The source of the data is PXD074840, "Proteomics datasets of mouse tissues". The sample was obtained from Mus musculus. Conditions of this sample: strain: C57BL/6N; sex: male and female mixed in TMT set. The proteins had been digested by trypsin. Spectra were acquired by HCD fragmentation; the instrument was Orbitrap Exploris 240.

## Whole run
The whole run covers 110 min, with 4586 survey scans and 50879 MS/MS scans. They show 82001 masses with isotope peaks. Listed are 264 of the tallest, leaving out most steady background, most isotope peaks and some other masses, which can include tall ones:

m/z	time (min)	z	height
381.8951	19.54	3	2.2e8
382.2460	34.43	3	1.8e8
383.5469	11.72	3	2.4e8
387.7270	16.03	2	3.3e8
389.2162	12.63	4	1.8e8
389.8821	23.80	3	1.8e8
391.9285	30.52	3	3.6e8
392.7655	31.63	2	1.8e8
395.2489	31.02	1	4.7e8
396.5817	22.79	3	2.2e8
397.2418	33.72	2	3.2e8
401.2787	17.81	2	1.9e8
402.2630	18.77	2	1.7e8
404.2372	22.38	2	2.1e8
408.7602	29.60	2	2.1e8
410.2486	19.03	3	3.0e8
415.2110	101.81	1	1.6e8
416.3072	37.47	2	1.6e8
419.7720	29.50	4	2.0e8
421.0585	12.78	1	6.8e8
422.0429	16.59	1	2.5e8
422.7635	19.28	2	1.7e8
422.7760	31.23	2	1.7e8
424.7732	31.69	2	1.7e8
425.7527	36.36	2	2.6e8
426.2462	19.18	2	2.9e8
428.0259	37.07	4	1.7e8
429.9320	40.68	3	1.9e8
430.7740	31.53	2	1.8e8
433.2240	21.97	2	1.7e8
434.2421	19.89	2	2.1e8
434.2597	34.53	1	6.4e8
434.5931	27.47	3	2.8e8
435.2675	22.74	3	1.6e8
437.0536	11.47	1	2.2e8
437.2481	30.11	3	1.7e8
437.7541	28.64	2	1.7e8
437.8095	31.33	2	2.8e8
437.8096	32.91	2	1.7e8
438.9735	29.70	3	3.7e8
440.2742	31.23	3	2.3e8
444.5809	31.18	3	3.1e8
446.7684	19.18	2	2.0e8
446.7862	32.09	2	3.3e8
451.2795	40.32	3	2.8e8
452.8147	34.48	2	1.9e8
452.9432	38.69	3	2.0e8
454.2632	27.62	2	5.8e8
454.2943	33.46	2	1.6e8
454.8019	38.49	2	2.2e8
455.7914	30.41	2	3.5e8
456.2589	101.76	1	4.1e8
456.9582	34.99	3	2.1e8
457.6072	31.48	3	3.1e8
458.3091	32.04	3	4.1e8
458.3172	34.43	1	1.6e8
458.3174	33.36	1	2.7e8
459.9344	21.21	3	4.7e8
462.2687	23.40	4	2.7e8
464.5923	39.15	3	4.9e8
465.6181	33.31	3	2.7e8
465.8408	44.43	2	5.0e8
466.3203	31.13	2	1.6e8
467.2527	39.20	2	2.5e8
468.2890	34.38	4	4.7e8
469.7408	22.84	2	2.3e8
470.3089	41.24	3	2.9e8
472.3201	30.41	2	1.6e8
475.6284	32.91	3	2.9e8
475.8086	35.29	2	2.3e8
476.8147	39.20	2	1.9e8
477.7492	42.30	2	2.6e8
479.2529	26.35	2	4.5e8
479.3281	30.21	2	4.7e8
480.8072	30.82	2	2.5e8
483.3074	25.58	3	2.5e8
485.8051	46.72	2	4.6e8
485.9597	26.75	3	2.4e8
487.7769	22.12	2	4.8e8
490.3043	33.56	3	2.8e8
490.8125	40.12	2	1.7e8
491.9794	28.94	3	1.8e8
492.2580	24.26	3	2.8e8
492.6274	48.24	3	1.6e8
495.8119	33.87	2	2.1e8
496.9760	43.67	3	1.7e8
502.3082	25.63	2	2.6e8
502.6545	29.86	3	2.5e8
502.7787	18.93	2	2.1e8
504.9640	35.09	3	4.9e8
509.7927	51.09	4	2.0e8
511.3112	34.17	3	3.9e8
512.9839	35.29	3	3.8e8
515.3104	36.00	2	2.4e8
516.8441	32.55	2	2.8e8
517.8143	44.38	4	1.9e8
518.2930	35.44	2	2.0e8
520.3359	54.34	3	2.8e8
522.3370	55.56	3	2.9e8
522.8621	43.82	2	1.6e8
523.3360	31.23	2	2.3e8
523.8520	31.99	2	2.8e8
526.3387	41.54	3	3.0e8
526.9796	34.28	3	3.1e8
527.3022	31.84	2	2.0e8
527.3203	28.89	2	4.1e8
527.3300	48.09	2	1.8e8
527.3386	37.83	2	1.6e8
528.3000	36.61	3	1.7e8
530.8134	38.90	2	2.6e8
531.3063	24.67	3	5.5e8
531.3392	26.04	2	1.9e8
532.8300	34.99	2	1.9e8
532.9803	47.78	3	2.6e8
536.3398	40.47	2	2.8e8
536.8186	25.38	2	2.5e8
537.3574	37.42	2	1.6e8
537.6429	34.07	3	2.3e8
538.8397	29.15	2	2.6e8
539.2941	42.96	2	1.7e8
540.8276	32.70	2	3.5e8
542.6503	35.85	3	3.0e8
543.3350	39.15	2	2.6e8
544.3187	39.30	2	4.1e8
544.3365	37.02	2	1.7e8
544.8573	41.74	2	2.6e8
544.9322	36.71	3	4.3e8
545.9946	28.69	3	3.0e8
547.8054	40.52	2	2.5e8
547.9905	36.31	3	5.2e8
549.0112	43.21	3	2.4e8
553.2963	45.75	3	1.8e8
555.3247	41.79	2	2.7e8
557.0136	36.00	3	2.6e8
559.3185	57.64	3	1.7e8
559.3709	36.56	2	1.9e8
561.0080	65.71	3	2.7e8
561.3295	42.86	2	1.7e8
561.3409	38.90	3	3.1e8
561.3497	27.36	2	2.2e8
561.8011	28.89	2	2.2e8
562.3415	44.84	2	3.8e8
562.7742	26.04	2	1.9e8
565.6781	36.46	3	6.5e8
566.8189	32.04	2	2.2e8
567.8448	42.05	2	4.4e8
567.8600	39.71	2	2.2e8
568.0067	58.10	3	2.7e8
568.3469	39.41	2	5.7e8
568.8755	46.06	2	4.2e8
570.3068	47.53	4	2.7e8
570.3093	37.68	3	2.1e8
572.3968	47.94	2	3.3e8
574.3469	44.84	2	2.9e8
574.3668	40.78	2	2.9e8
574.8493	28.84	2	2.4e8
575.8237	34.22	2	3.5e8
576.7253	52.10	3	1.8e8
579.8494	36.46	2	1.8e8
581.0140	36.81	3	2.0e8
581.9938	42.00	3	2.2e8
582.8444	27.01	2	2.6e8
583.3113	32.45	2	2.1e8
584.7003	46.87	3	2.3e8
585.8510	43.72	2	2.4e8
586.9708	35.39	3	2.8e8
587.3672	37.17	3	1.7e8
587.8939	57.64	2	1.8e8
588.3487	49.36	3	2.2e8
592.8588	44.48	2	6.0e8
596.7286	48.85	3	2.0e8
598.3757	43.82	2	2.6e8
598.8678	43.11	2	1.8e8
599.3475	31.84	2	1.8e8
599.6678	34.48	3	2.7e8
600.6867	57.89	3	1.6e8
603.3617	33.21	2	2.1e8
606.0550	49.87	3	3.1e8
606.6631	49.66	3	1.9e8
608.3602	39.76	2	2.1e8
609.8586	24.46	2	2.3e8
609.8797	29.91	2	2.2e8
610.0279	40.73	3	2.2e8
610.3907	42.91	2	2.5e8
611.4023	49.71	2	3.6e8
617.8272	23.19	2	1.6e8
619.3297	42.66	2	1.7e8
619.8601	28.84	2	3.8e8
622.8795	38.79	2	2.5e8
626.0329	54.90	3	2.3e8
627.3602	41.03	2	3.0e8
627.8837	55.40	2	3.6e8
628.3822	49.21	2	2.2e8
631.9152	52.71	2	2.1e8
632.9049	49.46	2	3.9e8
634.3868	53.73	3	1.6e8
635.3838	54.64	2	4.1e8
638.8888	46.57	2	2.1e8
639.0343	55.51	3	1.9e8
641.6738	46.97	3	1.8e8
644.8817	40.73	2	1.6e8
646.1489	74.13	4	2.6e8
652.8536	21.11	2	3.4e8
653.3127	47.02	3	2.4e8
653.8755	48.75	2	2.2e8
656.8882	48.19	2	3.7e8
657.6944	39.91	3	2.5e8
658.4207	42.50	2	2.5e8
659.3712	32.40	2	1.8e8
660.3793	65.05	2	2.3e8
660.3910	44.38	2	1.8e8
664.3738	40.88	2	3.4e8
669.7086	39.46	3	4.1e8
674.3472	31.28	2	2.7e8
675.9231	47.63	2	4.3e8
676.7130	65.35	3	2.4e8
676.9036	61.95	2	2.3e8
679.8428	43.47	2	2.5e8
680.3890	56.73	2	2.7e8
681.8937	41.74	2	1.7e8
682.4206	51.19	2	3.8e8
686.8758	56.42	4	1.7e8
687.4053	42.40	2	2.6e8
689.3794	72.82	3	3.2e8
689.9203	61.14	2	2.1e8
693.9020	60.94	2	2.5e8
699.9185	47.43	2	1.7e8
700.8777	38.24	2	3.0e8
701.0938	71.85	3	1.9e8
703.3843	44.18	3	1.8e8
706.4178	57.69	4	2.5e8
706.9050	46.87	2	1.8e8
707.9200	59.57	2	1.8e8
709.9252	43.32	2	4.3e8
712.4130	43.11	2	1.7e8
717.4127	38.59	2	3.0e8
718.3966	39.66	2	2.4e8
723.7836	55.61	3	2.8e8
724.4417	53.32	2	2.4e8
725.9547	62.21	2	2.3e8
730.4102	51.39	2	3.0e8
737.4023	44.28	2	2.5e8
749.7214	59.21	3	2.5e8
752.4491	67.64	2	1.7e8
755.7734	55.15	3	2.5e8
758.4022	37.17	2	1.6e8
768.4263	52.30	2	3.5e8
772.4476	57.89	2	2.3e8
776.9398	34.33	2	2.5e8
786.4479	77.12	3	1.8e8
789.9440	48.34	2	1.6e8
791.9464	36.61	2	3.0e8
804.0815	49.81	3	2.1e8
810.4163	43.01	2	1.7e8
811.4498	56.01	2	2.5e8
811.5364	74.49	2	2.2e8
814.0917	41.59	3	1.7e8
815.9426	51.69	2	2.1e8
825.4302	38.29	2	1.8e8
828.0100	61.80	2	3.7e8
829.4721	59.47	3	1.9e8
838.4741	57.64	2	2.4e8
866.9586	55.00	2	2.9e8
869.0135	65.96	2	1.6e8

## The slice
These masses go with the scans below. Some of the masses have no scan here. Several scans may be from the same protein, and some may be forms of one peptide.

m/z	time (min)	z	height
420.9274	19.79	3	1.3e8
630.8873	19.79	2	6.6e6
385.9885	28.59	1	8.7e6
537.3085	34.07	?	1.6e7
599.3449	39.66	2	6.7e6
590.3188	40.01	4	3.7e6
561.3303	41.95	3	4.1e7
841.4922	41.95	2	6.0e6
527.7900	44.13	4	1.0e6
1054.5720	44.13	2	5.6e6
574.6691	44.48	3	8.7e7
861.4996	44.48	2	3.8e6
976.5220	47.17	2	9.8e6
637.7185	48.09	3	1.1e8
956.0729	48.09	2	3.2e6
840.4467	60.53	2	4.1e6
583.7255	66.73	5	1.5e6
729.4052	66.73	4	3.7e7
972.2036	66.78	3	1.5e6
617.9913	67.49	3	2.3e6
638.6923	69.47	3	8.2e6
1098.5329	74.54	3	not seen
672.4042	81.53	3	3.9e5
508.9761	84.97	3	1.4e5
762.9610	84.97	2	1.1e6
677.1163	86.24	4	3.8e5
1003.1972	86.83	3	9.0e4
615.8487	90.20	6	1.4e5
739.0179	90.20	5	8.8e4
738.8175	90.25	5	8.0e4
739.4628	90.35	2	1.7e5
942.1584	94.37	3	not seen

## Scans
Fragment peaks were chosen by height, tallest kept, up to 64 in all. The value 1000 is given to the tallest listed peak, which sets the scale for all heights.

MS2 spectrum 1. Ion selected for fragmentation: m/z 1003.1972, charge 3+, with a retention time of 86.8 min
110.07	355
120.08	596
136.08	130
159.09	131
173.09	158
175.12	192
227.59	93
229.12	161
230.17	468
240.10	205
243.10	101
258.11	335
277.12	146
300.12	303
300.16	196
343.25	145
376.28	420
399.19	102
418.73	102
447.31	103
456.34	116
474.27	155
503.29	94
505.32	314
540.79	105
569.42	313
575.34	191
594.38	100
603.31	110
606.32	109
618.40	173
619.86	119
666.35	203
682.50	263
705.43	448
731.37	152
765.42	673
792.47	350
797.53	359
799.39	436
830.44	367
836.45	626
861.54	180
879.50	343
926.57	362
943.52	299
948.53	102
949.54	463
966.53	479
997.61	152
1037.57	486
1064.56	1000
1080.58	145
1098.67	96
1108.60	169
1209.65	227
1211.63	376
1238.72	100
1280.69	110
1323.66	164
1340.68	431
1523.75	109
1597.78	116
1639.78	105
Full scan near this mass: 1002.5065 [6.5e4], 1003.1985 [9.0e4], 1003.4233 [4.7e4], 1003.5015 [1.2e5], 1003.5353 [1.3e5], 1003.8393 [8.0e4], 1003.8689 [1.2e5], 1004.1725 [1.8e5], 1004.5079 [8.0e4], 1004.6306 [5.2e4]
What each peak is: imm H at 110.07, y1 at 175.12, cleaved tag at 230.17, int(ALD) at 300.16, b1 at 343.25, b2 at 456.34, y4 at 474.27, y9^2+ at 540.79, b3 at 569.42, y5 at 603.31, b4 at 682.50, y6 at 731.37, b5 at 797.53, y7 at 830.44, b6 at 926.57, y8 at 943.52, b7 at 997.61, y9 at 1080.58, b10-H2O at 1238.72, y11 at 1323.66, y13 at 1523.75
Possible sequences:
  [TMT6plex]-ILLLDEATSALDAENEHLVQEALDR	confident
Likely also present: [TMT6plex]-LC[Carbamidomethyl]YVALDFEQEMATAASSSSLEK[TMT6plex] [z=3] - y1 at 376.28, b2 at 503.29, y2 at 505.32, y3 at 618.40, b3 at 666.35, y4 at 705.43, b4 at 765.42, y5 at 792.47, b5 at 836.45, y6 at 879.50, b6 at 949.54, y7 at 966.53, y8 at 1037.57, b7 at 1064.56, y9 at 1108.60, y10 at 1209.65, b8 at 1211.63, y11 at 1280.69, b9 at 1340.68, b11 at 1597.78

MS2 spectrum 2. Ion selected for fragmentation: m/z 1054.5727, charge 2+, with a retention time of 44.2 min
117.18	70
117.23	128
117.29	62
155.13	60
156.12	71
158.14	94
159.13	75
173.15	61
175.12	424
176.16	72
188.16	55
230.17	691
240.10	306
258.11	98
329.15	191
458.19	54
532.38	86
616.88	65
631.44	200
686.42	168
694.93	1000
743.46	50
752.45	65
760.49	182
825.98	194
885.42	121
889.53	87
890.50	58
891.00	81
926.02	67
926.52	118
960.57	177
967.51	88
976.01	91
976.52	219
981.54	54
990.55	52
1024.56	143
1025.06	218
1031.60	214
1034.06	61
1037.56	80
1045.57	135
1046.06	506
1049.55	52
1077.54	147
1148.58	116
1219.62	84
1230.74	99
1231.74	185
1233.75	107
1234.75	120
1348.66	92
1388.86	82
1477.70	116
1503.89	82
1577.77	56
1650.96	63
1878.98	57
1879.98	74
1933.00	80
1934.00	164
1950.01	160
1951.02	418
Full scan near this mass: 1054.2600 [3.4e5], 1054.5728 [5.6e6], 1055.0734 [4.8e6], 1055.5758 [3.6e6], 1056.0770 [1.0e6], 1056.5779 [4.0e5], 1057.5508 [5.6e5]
What each peak is: y1 at 175.12, cleaved tag at 230.17, b2-H2O at 240.10, b2 at 258.11, b3 at 329.15, b4 at 458.19, y2 at 532.38, y3 at 631.44, y8-NH3^2+ at 686.42, y8^2+ at 694.93, y4-NH3 at 743.46, y9^2+ at 752.45, y4 at 760.49, y10^2+ at 825.98, y5 at 889.53, y11^2+ at 890.50, y11^2+ 13C at 891.00, y12^2+ at 926.02, y12^2+ 13C at 926.52, y6 at 960.57, b13^2+ at 967.51, y13-NH3^2+ at 981.54, y7 at 1031.60, p-H2O^2+ at 1045.57, p-NH3^2+ at 1046.06, a7 at 1049.55, b7 at 1077.54, b8 at 1148.58, b9 at 1219.62, b10 at 1348.66, y8 at 1388.86, b11 at 1477.70, y9 at 1503.89, y10 at 1650.96
Possible sequences:
  [Acetyl]-SQAEFDK[TMT6plex]AAEEVK[TMT6plex]R	confident

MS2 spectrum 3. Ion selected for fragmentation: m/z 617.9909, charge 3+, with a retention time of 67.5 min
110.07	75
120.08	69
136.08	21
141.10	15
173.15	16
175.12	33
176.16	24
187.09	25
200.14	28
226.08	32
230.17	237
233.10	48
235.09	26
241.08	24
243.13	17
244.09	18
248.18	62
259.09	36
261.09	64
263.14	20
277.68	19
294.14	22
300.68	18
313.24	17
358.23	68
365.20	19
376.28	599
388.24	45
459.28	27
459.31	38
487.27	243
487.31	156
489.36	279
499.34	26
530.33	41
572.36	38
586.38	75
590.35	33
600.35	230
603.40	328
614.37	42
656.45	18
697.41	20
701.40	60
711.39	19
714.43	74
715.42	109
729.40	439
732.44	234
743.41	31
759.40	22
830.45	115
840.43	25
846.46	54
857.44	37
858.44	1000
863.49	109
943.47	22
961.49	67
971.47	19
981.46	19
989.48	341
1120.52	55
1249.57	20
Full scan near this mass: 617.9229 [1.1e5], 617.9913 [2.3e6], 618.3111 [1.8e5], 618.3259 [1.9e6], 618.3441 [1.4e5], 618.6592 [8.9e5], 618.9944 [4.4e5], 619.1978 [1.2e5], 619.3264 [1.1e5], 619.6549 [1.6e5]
What each peak is: int(EN-H2O) at 226.08, cleaved tag at 230.17, int(EM-CO) at 233.10, int(EE-H2O) at 241.08, int(EL) at 243.13, int(EN) at 244.09, int(EE) at 259.09, int(EM) at 261.09, b1 at 358.23, y1 at 376.28, a2 at 459.28, b2 at 487.27, y2 at 489.36, a3 at 572.36, y3-NH3 at 586.38, b3 at 600.35, y3 at 603.40, a4 at 701.40, b4-H2O at 711.39, y4-H2O at 714.43, y4-NH3 at 715.42, b4 at 729.40, y4 at 732.44, a5 at 830.45, b5-H2O at 840.43, y5-NH3 at 846.46, b5 at 858.44, y5 at 863.49, a6 at 961.49, b6-H2O at 971.47, b6 at 989.48, b7 at 1120.52, b8 at 1249.57
Possible sequences:
  [TMT6plex]-QELEEMMENLK[TMT6plex]	confident

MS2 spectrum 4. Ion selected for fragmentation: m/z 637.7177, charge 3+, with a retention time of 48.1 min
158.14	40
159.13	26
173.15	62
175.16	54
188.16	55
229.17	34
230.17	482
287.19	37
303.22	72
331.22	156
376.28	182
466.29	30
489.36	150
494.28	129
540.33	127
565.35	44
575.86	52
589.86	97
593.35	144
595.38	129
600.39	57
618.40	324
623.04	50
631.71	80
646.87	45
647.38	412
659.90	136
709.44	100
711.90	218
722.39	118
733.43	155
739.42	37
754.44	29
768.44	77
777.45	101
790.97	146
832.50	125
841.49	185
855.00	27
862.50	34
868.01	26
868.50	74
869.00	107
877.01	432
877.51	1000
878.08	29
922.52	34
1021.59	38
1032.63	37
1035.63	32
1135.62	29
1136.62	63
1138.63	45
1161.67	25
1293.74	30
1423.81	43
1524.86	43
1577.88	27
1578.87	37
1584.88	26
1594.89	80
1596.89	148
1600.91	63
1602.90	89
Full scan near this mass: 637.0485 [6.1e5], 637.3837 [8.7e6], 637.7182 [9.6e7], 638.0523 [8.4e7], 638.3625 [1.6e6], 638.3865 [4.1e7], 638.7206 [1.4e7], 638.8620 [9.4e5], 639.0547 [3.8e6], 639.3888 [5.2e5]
What each peak is: cleaved tag at 230.17, a1 at 303.22, b1 at 331.22, y1 at 376.28, a2 at 466.29, y2 at 489.36, b2 at 494.28, b5^2+ at 540.33, a3 at 565.35, b6^2+ at 589.86, b3 at 593.35, y6^2+ at 595.38, y3-H2O at 600.39, y3 at 618.40, p-H2O^3+ at 631.71, b7^2+ at 647.38, y7^2+ at 659.90, y8^2+ at 709.44, b8^2+ at 711.90, b4 at 722.39, y4 at 733.43, b9^2+ at 768.44, y9^2+ at 790.97, y5 at 832.50, b7 at 1293.74
Possible sequences:
  [TMT6plex]-TYVEK[TMT6plex]VDELK[TMT6plex]	confident

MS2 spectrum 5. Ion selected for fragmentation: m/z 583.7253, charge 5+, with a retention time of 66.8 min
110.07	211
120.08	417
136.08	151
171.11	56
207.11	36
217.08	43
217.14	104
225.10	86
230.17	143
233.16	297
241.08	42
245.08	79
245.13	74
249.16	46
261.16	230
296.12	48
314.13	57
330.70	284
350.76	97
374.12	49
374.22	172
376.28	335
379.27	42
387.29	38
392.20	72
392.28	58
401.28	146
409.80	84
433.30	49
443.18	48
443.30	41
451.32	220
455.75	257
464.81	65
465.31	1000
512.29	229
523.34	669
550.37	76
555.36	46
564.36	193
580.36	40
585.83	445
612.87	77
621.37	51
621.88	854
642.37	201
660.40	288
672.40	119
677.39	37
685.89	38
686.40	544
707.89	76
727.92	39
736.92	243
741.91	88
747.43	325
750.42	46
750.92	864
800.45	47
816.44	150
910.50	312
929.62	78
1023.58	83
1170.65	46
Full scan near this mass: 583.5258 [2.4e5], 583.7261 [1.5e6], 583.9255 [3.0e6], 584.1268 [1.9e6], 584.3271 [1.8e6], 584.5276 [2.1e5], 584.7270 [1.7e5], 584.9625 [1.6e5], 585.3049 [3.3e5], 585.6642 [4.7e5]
What each peak is: imm H at 110.07, imm F at 120.08, imm Y at 136.08, int(TD) at 217.08, int(ML-CO) at 217.14, int(SH) at 225.10, cleaved tag at 230.17, int(LF-CO) at 233.16, int(DE) at 245.08, int(ML) at 245.13, int(LF) at 261.16, int(PTD-H2O) at 296.12, int(PTD) at 314.13, y3^2+ at 330.70, b2^2+ at 350.76, int(DEE) at 374.12, y4^2+ at 374.22, y1 at 376.28, int(MLF) at 392.20, b3-H2O^2+ at 392.28, b3^2+ at 401.28, int(PTDE) at 443.18, y5^2+ at 455.75, b4^2+ at 465.31, y6^2+ at 512.29, y2 at 523.34, b6-H2O^2+ at 555.36, b6^2+ at 564.36, y7^2+ at 585.83, b7-H2O^2+ at 612.87, b7^2+ at 621.88, y8^2+ at 642.37, y3 at 660.40, b8-H2O^2+ at 677.39, b8^2+ at 686.40, y9^2+ at 707.89, b9-H2O^2+ at 741.91, y4 at 747.43, b9^2+ at 750.92, b10^2+ at 816.44, y5 at 910.50, b4 at 929.62, y6 at 1023.58, y7 at 1170.65
Possible sequences:
  [TMT6plex]-LK[TMT6plex]TQPTDEEMLFIYSHFK[TMT6plex]	confident

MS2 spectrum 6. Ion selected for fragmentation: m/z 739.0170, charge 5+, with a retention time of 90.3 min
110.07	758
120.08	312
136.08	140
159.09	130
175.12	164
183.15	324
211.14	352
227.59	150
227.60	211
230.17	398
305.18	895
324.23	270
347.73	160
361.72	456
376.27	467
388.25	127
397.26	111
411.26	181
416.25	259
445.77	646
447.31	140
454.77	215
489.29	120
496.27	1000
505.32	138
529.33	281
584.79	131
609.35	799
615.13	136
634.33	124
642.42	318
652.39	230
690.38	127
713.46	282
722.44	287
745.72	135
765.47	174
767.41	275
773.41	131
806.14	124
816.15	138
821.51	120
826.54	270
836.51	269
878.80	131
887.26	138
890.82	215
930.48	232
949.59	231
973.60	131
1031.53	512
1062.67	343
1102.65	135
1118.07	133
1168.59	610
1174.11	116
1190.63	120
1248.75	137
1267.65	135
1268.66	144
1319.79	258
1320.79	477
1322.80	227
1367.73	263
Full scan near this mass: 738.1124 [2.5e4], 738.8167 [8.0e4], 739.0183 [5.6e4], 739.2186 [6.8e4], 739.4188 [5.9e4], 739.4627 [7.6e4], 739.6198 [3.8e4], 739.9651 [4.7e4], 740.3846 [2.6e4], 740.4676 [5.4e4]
What each peak is: imm H at 110.07, imm Y at 136.08, y1 at 175.12, int(IP-CO) at 183.15, int(IP) at 211.14, cleaved tag at 230.17, b3^2+ at 305.18, int(IPL) at 324.23, b4^2+ at 361.72, b5^2+ at 411.26, b6-H2O^2+ at 445.77, b6^2+ at 454.77, b2 at 496.27, y10^2+ at 584.79, b3 at 609.35, y11^2+ at 634.33, b4 at 722.44, y7 at 767.41, b5 at 821.51, y8 at 930.48, y9 at 1031.53, y10 at 1168.59, y11 at 1267.65, y11 13C at 1268.66
Possible sequences:
  [TMT6plex]-EHLLVSIPLLISHLEAESIVVHTYAAHALER via the M+1 peak	fairly confident

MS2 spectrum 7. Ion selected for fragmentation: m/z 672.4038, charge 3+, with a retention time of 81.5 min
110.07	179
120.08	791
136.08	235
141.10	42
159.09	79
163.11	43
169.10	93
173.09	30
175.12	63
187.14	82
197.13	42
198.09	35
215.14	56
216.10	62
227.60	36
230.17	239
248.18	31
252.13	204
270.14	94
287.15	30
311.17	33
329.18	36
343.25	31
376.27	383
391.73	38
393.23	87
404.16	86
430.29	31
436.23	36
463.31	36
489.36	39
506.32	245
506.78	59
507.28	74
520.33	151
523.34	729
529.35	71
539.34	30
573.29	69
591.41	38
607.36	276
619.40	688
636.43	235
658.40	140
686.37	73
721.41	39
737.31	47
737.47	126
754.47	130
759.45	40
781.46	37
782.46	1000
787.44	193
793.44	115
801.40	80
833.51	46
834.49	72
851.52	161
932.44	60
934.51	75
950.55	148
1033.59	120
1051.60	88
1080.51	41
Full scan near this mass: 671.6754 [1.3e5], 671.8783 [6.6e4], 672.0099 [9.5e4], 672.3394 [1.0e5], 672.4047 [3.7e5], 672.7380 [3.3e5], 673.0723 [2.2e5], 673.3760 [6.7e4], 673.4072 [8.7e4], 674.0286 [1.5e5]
What each peak is: imm F at 120.08, imm Y at 136.08, int(PA-CO) at 141.10, int(PA) at 169.10, int(AT) at 173.09, int(TL-CO) at 187.14, int(TL-H2O) at 197.13, int(NT-H2O) at 198.09, int(TL) at 215.14, int(NT) at 216.10, cleaved tag at 230.17, int(PAT-H2O) at 252.13, int(PAT) at 270.14, int(TLN-H2O) at 311.17, int(TLN) at 329.18, y1 at 376.27, b1 at 393.23, b2 at 506.32, y2 at 523.34, a3 at 591.41, b3 at 619.40, y3 at 636.43, y4 at 737.47, a4 at 754.47, b4 at 782.46, y5-H2O at 833.51, y5-NH3 at 834.49, y5 at 851.52, b6 at 950.55, b7-H2O at 1033.59, b7 at 1051.60
Possible sequences:
  [TMT6plex]-YLLYPATLNTLFK[TMT6plex]	confident

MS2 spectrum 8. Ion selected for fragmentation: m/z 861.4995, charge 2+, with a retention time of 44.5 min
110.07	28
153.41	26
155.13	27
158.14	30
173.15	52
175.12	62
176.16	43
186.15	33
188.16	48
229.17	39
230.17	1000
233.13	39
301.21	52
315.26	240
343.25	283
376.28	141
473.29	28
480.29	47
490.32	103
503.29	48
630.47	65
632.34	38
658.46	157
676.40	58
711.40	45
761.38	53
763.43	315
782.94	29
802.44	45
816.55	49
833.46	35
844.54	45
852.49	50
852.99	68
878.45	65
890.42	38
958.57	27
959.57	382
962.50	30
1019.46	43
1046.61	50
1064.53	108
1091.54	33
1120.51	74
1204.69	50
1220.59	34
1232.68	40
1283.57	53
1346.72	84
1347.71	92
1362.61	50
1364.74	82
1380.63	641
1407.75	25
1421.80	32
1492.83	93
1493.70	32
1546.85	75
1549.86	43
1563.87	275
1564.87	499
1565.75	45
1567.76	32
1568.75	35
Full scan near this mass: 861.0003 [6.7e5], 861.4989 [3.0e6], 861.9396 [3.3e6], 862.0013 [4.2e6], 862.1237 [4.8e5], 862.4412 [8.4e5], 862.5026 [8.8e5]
What each peak is: cleaved tag at 230.17, b1 at 301.21, y1 at 376.28, y2-NH3 at 473.29, b4^2+ at 480.29, y2 at 490.32, a2 at 630.47, b2 at 658.46, y3 at 676.40, y7^2+ at 711.40, y4 at 763.43, a3 at 816.55, b3 at 844.54, p-H2O^2+ at 852.49, p-NH3^2+ at 852.99, y5 at 878.45, b4 at 959.57, b5 at 1046.61, y6 at 1064.53, a6 at 1204.69, b6 at 1232.68, b7 at 1346.72, b7 13C at 1347.71, y7 at 1421.80
Possible sequences:
  [TMT6plex]-AK[TMT6plex]WDSWNK[TMT6plex]	confident

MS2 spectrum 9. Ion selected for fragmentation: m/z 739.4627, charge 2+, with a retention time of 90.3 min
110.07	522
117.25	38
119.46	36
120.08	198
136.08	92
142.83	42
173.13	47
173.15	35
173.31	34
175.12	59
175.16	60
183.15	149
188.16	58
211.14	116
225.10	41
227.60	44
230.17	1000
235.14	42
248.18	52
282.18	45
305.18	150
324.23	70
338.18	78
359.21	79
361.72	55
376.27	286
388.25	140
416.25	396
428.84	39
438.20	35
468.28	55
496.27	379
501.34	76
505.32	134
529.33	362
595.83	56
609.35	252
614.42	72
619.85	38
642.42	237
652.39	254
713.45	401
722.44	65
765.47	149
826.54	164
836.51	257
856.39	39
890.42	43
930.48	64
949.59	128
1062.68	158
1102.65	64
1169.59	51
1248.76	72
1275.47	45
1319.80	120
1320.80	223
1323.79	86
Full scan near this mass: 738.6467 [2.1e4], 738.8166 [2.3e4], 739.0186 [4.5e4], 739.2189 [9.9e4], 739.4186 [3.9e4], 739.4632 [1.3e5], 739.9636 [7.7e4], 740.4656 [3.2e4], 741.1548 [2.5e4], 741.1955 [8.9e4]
What each peak is: imm F at 120.08, cleaved tag at 230.17, y1 at 376.27, a1 at 388.25, b1 at 416.25, a2 at 501.34, y2 at 505.32, b2 at 529.33, a3 at 614.42, b3 at 642.42, y3 at 652.39, b4 at 713.45, y4 at 765.47, b5 at 826.54, y5 at 836.51, y6 at 949.59, y7 at 1062.68, b7 at 1102.65
Possible sequences:
  [TMT6plex]-WLLALFEK[TMT6plex]	confident

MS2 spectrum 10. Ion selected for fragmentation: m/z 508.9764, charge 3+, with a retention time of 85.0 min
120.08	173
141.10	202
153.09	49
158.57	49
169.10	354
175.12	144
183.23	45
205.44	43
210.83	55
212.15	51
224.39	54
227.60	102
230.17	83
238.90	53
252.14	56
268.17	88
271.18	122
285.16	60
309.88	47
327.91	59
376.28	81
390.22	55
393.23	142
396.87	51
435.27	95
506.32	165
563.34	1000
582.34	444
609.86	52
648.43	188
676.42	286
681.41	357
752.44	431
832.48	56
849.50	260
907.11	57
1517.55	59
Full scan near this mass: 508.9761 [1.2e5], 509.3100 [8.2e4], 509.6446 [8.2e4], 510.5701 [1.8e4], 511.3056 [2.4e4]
What each peak is: imm F at 120.08, int(PA-CO) at 141.10, int(PA) at 169.10, y1 at 175.12, cleaved tag at 230.17, int(GIP) at 268.17, y2-NH3 at 271.18, b1 at 393.23, y3 at 435.27, b2 at 506.32, b3 at 563.34, y4 at 582.34, a4 at 648.43, b4 at 676.42, y5 at 681.41, y6 at 752.44, y7 at 849.50
Possible sequences:
  [TMT6plex]-YLGIPAVFFLR	confident

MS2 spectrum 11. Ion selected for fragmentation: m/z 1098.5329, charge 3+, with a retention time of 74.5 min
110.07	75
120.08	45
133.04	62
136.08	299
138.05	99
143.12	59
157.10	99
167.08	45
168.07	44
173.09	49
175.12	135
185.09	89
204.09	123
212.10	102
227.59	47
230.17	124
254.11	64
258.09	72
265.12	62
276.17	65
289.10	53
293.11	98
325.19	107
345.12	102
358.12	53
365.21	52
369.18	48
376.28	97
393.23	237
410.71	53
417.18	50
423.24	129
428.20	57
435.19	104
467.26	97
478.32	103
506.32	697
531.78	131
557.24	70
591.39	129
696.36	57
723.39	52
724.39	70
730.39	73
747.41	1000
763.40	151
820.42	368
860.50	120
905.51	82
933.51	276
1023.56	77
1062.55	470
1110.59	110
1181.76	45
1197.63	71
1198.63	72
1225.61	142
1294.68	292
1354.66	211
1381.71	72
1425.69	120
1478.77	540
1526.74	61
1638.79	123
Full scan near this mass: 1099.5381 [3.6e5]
What each peak is: imm F at 120.08, imm C(cam) at 133.04, imm Y at 136.08, int(PS-CO) at 157.10, int(PS-H2O) at 167.08, int(AT) at 173.09, y1 at 175.12, int(PS) at 185.09, int(PN) at 212.10, cleaved tag at 230.17, int(PC[Carbamidomethyl]) at 258.09, int(EY-CO) at 265.12, y2 at 276.17, int(QC[Carbamidomethyl]) at 289.10, int(EY) at 293.11, int(IPN) at 325.19, int(C[Carbamidomethyl]PS) at 345.12, y6-H2O^2+ at 365.21, int(PSPS) at 369.18, b1 at 393.23, y3 at 423.24, int(IPC[Carbamidomethyl]G) at 428.20, int(PSSY) at 435.19, a2 at 478.32, b2 at 506.32, int(PC[Carbamidomethyl]GIE) at 557.24, y6-NH3 at 730.39, y6 at 747.41, b4 at 763.40, b5 at 820.42, y7 at 860.50, a6 at 905.51, b6 at 933.51, y8 at 1023.56, b7 at 1062.55, y9 at 1110.59, y10 at 1197.63, y10 13C at 1198.63, b8 at 1225.61, y11 at 1294.68, b9 at 1354.66, y12 at 1381.71, b10 at 1425.69, y13 at 1478.77, b11 at 1526.74, y14 at 1638.79
Possible sequences:
  [TMT6plex]-YIPC[Carbamidomethyl]GIEYEATQC[Carbamidomethyl]PSPSSYIPNLFTR via the M+1 peak	confident

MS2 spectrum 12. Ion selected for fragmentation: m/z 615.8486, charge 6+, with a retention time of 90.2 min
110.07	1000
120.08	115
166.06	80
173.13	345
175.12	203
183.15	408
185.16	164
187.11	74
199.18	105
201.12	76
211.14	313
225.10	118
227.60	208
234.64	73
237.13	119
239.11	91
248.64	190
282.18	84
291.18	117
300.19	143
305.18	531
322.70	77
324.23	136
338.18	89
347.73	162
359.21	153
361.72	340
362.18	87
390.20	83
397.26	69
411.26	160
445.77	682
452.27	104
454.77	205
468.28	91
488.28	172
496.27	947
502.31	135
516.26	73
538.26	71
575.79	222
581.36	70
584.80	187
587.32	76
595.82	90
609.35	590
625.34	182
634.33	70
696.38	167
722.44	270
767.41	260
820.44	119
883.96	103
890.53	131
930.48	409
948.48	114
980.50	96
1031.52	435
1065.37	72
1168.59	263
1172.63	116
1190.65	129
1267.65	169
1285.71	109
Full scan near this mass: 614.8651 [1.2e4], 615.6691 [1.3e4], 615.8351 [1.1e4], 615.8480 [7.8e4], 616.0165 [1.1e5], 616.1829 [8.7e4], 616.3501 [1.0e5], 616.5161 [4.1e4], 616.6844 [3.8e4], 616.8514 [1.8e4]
What each peak is: imm H at 110.07, int(SI-CO) at 173.13, y1 at 175.12, int(IP-CO) at 183.15, int(VS) at 187.11, int(SI) at 201.12, int(IP) at 211.14, int(SH) at 225.10, int(VH) at 237.13, int(HT) at 239.11, b2^2+ at 248.64, int(LVS-H2O) at 282.18, int(LVS) at 300.19, b3^2+ at 305.18, int(IPL) at 324.23, int(ISH) at 338.18, b1 at 359.21, b4^2+ at 361.72, y10^3+ at 390.20, b5^2+ at 411.26, b6-H2O^2+ at 445.77, b6^2+ at 454.77, a2 at 468.28, y4 at 488.28, b2 at 496.27, b7-H2O^2+ at 502.31, y9^2+ at 516.26, y10-H2O^2+ at 575.79, a3 at 581.36, y10^2+ at 584.80, b3 at 609.35, y5 at 625.34, y11^2+ at 634.33, y6 at 696.38, b4 at 722.44, y7 at 767.41, y22^3+ at 820.44, y16^2+ at 883.96, b6-H2O at 890.53, y8 at 930.48, y17^2+ at 948.48, y9 at 1031.52, y10 at 1168.59, y11 at 1267.65
Possible sequences:
  [TMT6plex]-EHLLVSIPLLISHLEAESIVVHTYAAHALER	confident

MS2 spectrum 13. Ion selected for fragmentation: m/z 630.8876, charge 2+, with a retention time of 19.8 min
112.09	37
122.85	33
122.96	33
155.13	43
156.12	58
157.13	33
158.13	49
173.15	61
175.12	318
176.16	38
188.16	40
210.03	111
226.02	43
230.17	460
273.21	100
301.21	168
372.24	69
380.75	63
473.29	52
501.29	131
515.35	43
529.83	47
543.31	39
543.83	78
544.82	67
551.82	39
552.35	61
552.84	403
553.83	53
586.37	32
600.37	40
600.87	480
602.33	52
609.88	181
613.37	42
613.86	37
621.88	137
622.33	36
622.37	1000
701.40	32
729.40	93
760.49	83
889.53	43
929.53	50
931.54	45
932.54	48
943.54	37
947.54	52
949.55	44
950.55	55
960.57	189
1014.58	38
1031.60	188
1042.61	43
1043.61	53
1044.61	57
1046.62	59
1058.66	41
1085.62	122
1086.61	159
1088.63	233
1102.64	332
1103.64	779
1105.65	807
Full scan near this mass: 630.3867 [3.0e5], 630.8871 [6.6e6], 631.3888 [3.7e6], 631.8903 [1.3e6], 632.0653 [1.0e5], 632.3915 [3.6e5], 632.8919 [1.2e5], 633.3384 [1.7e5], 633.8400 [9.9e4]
Compared with scan 2, this peptide measures about 847.37 Da lighter. The peaks in common include that scan's y1, y4, y5 and y6. Shifted by that mass, divided by the ion's charge: scan 2's b8 to 301.21 (b1 here), b9 to 372.24 (b2 here), b10 to 501.29 (b3 here), b13^2+ to 543.83 (b6^2+ here).
What each peak is: imm R-NH3 at 112.09, y1 at 175.12, cleaved tag at 230.17, a1 at 273.21, b1 at 301.21, b2 at 372.24, y4^2+ at 380.75, a3 at 473.29, b3 at 501.29, y2-NH3 at 515.35, b6^2+ at 543.83, p-H2O^2+ at 621.88, p-NH3^2+ at 622.37, a5 at 701.40, b5 at 729.40, y4 at 760.49, y5 at 889.53, y6-NH3 at 943.54, y6 at 960.57
Possible sequences:
  [TMT6plex]-AAEEVK[TMT6plex]R	fairly confident

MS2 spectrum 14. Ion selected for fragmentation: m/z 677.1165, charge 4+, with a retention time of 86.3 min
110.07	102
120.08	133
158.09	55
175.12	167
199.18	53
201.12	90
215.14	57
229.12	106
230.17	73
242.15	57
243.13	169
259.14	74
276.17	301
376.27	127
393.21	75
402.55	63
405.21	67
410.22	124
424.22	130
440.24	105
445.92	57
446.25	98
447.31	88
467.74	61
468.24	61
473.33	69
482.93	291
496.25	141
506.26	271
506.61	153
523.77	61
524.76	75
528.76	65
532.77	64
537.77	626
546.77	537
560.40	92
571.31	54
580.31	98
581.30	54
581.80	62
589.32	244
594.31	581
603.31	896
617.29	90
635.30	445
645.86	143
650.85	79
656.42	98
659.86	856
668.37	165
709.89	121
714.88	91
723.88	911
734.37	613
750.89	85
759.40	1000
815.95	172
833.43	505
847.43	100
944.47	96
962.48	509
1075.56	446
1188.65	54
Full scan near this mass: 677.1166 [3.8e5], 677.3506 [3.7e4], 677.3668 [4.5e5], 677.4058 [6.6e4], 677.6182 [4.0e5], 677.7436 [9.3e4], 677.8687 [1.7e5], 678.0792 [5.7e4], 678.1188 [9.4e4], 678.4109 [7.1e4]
What each peak is: imm H at 110.07, y1-NH3 at 158.09, y1 at 175.12, int(EV-CO) at 201.12, int(TL) at 215.14, int(EV) at 229.12, cleaved tag at 230.17, int(LQ) at 242.15, int(LE) at 243.13, y2-NH3 at 259.14, y2 at 276.17, b11^3+ at 402.55, y3 at 405.21, b7^2+ at 424.22, b12^3+ at 440.24, b8^2+ at 467.74, b8^2+ 13C at 468.24, b13^3+ at 482.93, b9^2+ at 496.25, y4 at 506.26, b14^3+ at 506.61, b10-H2O^2+ at 537.77, b10^2+ at 546.77, b11-H2O^2+ at 594.31, b11^2+ at 603.31, y5-H2O at 617.29, y5 at 635.30, b12-H2O^2+ at 650.85, b12^2+ at 659.86, b13-H2O^2+ at 714.88, b13^2+ at 723.88, y6 at 734.37, b14-NH3^2+ at 750.89, b14^2+ at 759.40, b15^2+ at 815.95, y7 at 833.43, b7 at 847.43, y8-H2O at 944.47, y8 at 962.48, y9 at 1075.56, y10 at 1188.65
Possible sequences:
  [TMT6plex]-AHGSAGHSGTLLQAILEVVETETR	confident

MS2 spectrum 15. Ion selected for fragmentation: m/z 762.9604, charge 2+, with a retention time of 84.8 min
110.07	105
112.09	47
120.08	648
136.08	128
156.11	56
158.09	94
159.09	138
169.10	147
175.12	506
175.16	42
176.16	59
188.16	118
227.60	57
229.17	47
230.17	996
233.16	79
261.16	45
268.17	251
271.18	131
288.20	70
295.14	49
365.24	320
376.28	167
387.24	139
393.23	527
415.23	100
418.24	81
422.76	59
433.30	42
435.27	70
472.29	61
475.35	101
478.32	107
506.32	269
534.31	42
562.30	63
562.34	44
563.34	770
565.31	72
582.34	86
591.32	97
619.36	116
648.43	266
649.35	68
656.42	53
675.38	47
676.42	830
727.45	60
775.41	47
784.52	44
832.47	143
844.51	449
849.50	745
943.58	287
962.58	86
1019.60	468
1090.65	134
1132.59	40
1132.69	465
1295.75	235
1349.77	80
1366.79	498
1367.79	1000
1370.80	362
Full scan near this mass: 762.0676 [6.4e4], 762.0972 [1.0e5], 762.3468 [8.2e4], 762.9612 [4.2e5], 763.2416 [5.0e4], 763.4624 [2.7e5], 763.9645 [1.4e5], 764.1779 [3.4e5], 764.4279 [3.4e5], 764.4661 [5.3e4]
Same neutral mass as scan 10, at another charge and at about the same time. Shared peaks include that scan's b1, b2, b3, b4, y1, y3, y4 and y7.
What each peak is: imm R-NH3 at 112.09, imm F at 120.08, imm Y at 136.08, y1-NH3 at 158.09, int(PA) at 169.10, y1 at 175.12, cleaved tag at 230.17, int(FL-CO) at 233.16, int(FL) at 261.16, int(GIP) at 268.17, y2-NH3 at 271.18, y2 at 288.20, int(FF) at 295.14, a1 at 365.24, b1 at 393.23, int(PAVF) at 415.23, y3-NH3 at 418.24, y3 at 435.27, a2 at 478.32, b2 at 506.32, int(PAVFF) at 562.30, b3 at 563.34, y4-NH3 at 565.31, y4 at 582.34, a4 at 648.43, int(PAVFFL) at 675.38, b4 at 676.42, y7-NH3 at 832.47, b6 at 844.51, y7 at 849.50, b7 at 943.58, y8 at 962.58, y9 at 1019.60, b8 at 1090.65, y10 at 1132.69
Possible sequences:
  [TMT6plex]-YLGIPAVFFLR	confident

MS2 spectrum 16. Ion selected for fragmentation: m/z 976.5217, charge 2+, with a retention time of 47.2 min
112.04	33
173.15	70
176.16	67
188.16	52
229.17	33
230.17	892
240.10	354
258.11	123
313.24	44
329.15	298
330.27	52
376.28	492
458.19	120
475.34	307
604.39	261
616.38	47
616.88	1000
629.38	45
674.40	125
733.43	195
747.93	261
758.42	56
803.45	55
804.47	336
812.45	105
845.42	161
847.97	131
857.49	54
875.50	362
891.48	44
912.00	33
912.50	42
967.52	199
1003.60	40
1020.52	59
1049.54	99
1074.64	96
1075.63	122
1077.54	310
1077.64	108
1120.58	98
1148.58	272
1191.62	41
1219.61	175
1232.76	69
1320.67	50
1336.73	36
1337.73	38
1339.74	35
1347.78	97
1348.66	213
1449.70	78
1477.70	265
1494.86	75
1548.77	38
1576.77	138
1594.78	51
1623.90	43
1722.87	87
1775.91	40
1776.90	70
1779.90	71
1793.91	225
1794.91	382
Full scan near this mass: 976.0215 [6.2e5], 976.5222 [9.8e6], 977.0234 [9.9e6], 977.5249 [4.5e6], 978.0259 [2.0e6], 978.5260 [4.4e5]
Relative to scan 2, the neutral mass is about 156.10 Da lighter. Recurring here: that scan's b2, b3, b4, b7, b8, b9, b10 and b11. Moved by the same mass: that scan's y2 to 376.28 (y1 here), y3 to 475.34 (y2 here), y4 to 604.39 (y3 here), y5 to 733.43 (y4 here), y6 to 804.47 (y5 here).
What each peak is: cleaved tag at 230.17, b2-H2O at 240.10, b2 at 258.11, b3 at 329.15, y1 at 376.28, b4 at 458.19, y2 at 475.34, y3 at 604.39, y7^2+ at 616.88, int(K[TMT6plex]AAE) at 629.38, y8^2+ at 674.40, y4 at 733.43, y9^2+ at 747.93, y10-H2O^2+ at 803.45, y5 at 804.47, y10^2+ at 812.45, y11^2+ at 847.97, y6-H2O at 857.49, y6 at 875.50, y12^2+ at 912.00, y12^2+ 13C at 912.50, p-H2O^2+ at 967.52, a7 at 1049.54, b7 at 1077.54, a8 at 1120.58, b8 at 1148.58, a9 at 1191.62, b9 at 1219.61, y7 at 1232.76, a10 at 1320.67, y8 at 1347.78, b10 at 1348.66, a11 at 1449.70, b11 at 1477.70, y9 at 1494.86, a12 at 1548.77, b12 at 1576.77, y10 at 1623.90
Possible sequences:
  [Acetyl]-SQAEFDK[TMT6plex]AAEEVK[TMT6plex]	confident

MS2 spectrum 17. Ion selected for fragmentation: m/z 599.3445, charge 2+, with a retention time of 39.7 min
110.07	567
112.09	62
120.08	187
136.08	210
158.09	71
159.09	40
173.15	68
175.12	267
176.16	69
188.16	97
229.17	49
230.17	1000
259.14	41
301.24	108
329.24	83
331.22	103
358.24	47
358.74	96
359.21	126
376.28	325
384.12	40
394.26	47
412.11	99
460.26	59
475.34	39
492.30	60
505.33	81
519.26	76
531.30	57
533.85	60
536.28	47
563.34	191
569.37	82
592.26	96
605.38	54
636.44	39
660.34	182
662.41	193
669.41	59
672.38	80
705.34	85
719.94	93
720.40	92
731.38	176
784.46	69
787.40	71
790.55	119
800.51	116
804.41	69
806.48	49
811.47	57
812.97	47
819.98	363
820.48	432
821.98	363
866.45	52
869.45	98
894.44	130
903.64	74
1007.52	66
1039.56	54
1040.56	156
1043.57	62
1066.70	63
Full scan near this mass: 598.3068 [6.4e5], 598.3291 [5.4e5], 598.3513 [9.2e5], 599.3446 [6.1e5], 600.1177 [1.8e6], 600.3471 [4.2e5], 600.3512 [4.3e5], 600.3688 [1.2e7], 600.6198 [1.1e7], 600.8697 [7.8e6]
What each peak is: imm R-NH3 at 112.09, imm Y at 136.08, y1-NH3 at 158.09, y1 at 175.12, cleaved tag at 230.17, y2-NH3 at 259.14, a1 at 301.24, b1 at 329.24, b2 at 492.30, y4-NH3 at 519.26, y4 at 536.28, b3 at 563.34, b4 at 662.41, y7 at 869.45
Possible sequences:
  [TMT6plex]-VYAVPYTR	fairly confident

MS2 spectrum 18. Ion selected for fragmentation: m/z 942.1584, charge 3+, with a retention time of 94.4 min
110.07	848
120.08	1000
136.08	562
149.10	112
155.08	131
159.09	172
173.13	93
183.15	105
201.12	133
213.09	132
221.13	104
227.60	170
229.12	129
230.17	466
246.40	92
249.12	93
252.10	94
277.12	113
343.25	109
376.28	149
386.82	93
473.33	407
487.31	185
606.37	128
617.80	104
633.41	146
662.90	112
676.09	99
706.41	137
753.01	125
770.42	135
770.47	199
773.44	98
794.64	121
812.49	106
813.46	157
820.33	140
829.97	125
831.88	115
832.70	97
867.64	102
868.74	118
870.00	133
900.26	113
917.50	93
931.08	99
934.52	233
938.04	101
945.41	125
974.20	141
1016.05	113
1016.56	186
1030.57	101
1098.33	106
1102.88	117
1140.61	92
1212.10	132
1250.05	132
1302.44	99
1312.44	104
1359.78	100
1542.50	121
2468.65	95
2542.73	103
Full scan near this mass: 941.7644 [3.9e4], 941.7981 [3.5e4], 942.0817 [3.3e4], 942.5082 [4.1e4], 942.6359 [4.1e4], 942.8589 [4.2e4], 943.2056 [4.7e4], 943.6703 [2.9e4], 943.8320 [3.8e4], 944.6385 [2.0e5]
What each peak is: no ion series assigned
Possible sequences: no confident match

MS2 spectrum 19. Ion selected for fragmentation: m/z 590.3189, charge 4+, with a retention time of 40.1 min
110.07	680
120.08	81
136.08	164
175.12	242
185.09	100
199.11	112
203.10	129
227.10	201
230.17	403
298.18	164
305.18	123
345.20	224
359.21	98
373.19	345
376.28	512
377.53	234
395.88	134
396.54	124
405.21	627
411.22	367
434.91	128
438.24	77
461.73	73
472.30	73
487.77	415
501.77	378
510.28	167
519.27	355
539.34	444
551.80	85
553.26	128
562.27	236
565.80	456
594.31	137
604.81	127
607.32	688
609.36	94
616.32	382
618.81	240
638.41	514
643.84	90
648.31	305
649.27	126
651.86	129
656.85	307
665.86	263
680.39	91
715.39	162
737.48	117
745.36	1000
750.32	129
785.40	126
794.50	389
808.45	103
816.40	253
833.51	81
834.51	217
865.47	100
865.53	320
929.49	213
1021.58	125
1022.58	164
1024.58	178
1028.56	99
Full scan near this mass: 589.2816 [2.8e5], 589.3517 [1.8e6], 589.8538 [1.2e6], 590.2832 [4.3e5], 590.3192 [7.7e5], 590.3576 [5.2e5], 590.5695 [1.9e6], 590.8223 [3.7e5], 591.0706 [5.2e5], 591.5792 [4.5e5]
What each peak is: imm H at 110.07, y1 at 175.12, int(PE-CO) at 199.11, int(PE) at 227.10, cleaved tag at 230.17, b3^2+ at 305.18, b1 at 359.21, y6^2+ at 373.19, b8^3+ at 377.53, b9^3+ at 411.22, b2 at 472.30, b7^2+ at 501.77, y4 at 519.27, b8^2+ at 565.80, b9-H2O^2+ at 607.32, b3 at 609.36, b9^2+ at 616.32, y5 at 648.31, b10-H2O^2+ at 656.85, b10^2+ at 665.86, b4 at 680.39, b11^2+ at 715.39, y6 at 745.36, b5 at 808.45, y7 at 816.40, b6 at 865.47, y8 at 929.49, y9 at 1028.56
Possible sequences:
  [TMT6plex]-ELHAQGHQTVVLAPEVNMR	confident

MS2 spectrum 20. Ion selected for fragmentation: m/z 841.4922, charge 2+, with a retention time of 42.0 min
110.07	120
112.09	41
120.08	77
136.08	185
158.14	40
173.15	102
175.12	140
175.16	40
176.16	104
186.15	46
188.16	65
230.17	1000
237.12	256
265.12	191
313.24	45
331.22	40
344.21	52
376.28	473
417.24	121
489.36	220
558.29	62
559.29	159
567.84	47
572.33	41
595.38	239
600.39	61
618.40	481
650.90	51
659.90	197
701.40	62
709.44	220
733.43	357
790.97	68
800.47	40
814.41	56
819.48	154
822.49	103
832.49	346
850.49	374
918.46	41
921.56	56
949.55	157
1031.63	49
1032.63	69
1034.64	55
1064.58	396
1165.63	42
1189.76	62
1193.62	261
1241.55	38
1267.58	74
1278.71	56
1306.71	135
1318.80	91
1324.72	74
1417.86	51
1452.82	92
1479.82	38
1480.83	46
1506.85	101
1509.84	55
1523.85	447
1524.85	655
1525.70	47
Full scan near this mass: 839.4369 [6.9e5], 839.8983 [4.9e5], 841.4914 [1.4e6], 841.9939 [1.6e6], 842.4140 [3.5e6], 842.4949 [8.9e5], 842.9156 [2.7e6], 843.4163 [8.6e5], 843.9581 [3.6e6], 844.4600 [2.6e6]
Compared with scan 4, this peptide measures about 229.16 Da lighter. Recurring here: scan 4's y2, y3, y4, y5, y6^2+, y7^2+, y8^2+ and y9^2+. Shifted by that mass: that scan's b2 to 265.12, b7 to 1064.58.
What each peak is: imm Y at 136.08, cleaved tag at 230.17, a2 at 237.12, b2 at 265.12, y1 at 376.28, y2 at 489.36, y6^2+ at 595.38, y3-H2O at 600.39, y3 at 618.40, y7-H2O^2+ at 650.90, y7^2+ at 659.90, int(EK[TMT6plex]VD) at 701.40, y8^2+ at 709.44, y4 at 733.43, y9^2+ at 790.97, a5 at 822.49, y5 at 832.49, b5 at 850.49, a6 at 921.56, b6 at 949.55, b7 at 1064.58, a8 at 1165.63, y6 at 1189.76, b8 at 1193.62, a9 at 1278.71, b9 at 1306.71, y7 at 1318.80, y8 at 1417.86
Possible sequences:
  TYVEK[TMT6plex]VDELK[TMT6plex]	confident

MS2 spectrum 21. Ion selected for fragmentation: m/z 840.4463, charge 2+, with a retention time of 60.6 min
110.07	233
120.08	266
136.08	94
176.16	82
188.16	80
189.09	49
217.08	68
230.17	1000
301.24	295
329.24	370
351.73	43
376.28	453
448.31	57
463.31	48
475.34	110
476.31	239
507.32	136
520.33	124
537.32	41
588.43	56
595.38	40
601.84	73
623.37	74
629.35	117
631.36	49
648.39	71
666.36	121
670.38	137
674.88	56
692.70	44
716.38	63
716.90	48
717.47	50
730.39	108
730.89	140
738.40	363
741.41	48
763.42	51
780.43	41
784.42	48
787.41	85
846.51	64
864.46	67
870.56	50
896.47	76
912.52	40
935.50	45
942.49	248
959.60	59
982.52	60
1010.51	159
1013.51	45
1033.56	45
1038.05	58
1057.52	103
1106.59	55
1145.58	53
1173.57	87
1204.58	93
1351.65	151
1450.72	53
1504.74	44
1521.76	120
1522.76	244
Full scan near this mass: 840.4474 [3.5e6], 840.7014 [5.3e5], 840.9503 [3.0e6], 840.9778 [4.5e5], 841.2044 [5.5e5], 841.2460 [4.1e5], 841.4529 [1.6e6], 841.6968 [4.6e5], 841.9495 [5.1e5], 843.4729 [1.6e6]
What each peak is: imm F at 120.08, imm Y at 136.08, int(DT-CO) at 189.09, int(DT) at 217.08, cleaved tag at 230.17, a1 at 301.24, b1 at 329.24, y1 at 376.28, a2 at 448.31, b2 at 476.31, y2 at 507.32, a3 at 595.38, b3 at 623.37, y3 at 670.38, b4 at 738.40, y4 at 784.42, b6 at 896.47, y6 at 942.49, a7 at 982.52, b7 at 1010.51, y7 at 1057.52, a8 at 1145.58, b8 at 1173.57, y8 at 1204.58, y9 at 1351.65
Possible sequences:
  [TMT6plex]-VFFDTGNYMK[TMT6plex]	confident

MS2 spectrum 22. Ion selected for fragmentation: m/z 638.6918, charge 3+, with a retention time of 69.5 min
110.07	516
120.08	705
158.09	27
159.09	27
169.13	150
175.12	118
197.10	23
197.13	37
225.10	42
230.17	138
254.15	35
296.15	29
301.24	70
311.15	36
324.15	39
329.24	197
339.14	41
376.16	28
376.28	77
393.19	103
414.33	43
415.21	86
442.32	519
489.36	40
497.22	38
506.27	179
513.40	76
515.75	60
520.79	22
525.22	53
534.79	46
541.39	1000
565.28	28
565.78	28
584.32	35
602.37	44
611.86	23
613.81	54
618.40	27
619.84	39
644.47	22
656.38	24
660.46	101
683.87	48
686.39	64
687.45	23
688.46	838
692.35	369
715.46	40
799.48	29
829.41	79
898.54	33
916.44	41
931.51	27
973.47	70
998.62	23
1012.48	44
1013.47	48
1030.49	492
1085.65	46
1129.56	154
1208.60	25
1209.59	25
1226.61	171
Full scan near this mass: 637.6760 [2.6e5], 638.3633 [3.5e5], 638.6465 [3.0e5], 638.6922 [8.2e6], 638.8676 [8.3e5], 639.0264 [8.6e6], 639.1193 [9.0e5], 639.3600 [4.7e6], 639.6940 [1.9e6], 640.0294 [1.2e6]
What each peak is: imm H at 110.07, imm F at 120.08, y1-NH3 at 158.09, imm W at 159.09, int(PV-CO) at 169.13, y1 at 175.12, int(SH-CO) at 197.10, int(PV) at 197.13, int(SH) at 225.10, cleaved tag at 230.17, int(PVG) at 254.15, int(HW-CO) at 296.15, a1 at 301.24, int(HW) at 324.15, b1 at 329.24, int(GGSH) at 339.14, y3-NH3 at 376.16, y3 at 393.19, a2 at 414.33, y6^2+ at 415.21, b2 at 442.32, y4 at 506.27, a3 at 513.40, y9^2+ at 515.75, b3 at 541.39, y10^2+ at 565.28, y10^2+ 13C at 565.78, b10^2+ at 611.86, y11^2+ at 613.81, a4 at 660.46, b4 at 688.46, y5 at 692.35, y6 at 829.41, y7 at 916.44, y8 at 973.47, b8 at 998.62, y9-H2O at 1012.48, y9-NH3 at 1013.47, y9 at 1030.49, b9 at 1085.65, y10 at 1129.56, y11-H2O at 1208.60, y11-NH3 at 1209.59, y11 at 1226.61
Possible sequences:
  [TMT6plex]-VLVFPVGGSHWLSMR	confident

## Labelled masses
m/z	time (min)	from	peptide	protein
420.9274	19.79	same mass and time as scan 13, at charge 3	[TMT6plex]-AAEEVK[TMT6plex]R	Dbi
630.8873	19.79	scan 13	[TMT6plex]-AAEEVK[TMT6plex]R	Dbi
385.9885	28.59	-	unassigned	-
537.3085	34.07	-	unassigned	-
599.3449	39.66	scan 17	[TMT6plex]-VYAVPYTR	Ugt1a5
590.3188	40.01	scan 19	[TMT6plex]-ELHAQGHQTVVLAPEVNMR	Ugt1a5
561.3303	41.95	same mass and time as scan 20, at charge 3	TYVEK[TMT6plex]VDELK[TMT6plex]	Dbi
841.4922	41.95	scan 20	TYVEK[TMT6plex]VDELK[TMT6plex]	Dbi
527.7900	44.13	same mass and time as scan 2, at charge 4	[Acetyl]-SQAEFDK[TMT6plex]AAEEVK[TMT6plex]R	Dbi
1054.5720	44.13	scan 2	[Acetyl]-SQAEFDK[TMT6plex]AAEEVK[TMT6plex]R	Dbi
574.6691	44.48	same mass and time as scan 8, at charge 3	[TMT6plex]-AK[TMT6plex]WDSWNK[TMT6plex]	Dbi
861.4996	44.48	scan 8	[TMT6plex]-AK[TMT6plex]WDSWNK[TMT6plex]	Dbi
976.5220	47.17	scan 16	[Acetyl]-SQAEFDK[TMT6plex]AAEEVK[TMT6plex]	Dbi
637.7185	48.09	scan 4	[TMT6plex]-TYVEK[TMT6plex]VDELK[TMT6plex]	Dbi
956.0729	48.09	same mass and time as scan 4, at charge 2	[TMT6plex]-TYVEK[TMT6plex]VDELK[TMT6plex]	Dbi
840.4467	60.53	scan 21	[TMT6plex]-VFFDTGNYMK[TMT6plex]	Ugt1a5
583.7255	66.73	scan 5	[TMT6plex]-LK[TMT6plex]TQPTDEEMLFIYSHFK[TMT6plex]	Dbi
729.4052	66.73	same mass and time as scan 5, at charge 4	[TMT6plex]-LK[TMT6plex]TQPTDEEMLFIYSHFK[TMT6plex]	Dbi
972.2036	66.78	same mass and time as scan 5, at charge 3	[TMT6plex]-LK[TMT6plex]TQPTDEEMLFIYSHFK[TMT6plex]	Dbi
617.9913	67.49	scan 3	[TMT6plex]-QELEEMMENLK[TMT6plex]	Ugt1a5
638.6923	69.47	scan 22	[TMT6plex]-VLVFPVGGSHWLSMR	Ugt1a5
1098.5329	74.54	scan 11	[TMT6plex]-YIPC[Carbamidomethyl]GIEYEATQC[Carbamidomethyl]PSPSSYIPNLFTR via the M+1 peak	Ugt1a5
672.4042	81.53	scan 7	[TMT6plex]-YLLYPATLNTLFK[TMT6plex]	Cyp39a1
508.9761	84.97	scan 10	[TMT6plex]-YLGIPAVFFLR	Ugt1a5
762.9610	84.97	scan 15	[TMT6plex]-YLGIPAVFFLR	Ugt1a5
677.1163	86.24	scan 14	[TMT6plex]-AHGSAGHSGTLLQAILEVVETETR	Cyp39a1
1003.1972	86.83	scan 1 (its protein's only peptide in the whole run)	[TMT6plex]-ILLLDEATSALDAENEHLVQEALDR	Abcb10 (rests on one peptide)
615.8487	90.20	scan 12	[TMT6plex]-EHLLVSIPLLISHLEAESIVVHTYAAHALER	Cse1l
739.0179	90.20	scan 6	[TMT6plex]-EHLLVSIPLLISHLEAESIVVHTYAAHALER via the M+1 peak	Cse1l
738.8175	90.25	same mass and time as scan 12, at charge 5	[TMT6plex]-EHLLVSIPLLISHLEAESIVVHTYAAHALER	Cse1l
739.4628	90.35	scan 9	[TMT6plex]-WLLALFEK[TMT6plex]	Cyp39a1
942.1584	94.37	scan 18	unassigned	-

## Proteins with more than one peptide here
- Scans 2, 4, 5, 8, 13, 16 and 20: 6 peptides of Acyl-CoA-binding protein (Dbi, P31786). These scans cover residues 2-33, 54-61 and 73-82 of its 87 residues.
- Scans 3, 10, 11, 15, 17, 19, 21 and 22: 7 peptides of UDP-glucuronosyltransferase (Ugt1a5, B2RT14). These scans cover residues 27-41, 46-64, 75-103 and 159-195 of its 529 residues.
- Scans 7, 9 and 14: 3 peptides of 24-hydroxycholesterol 7-alpha-hydroxylase (Cyp39a1, Q9JKJ9). These scans cover residues 167-179, 224-231 and 238-261 of its 470 residues.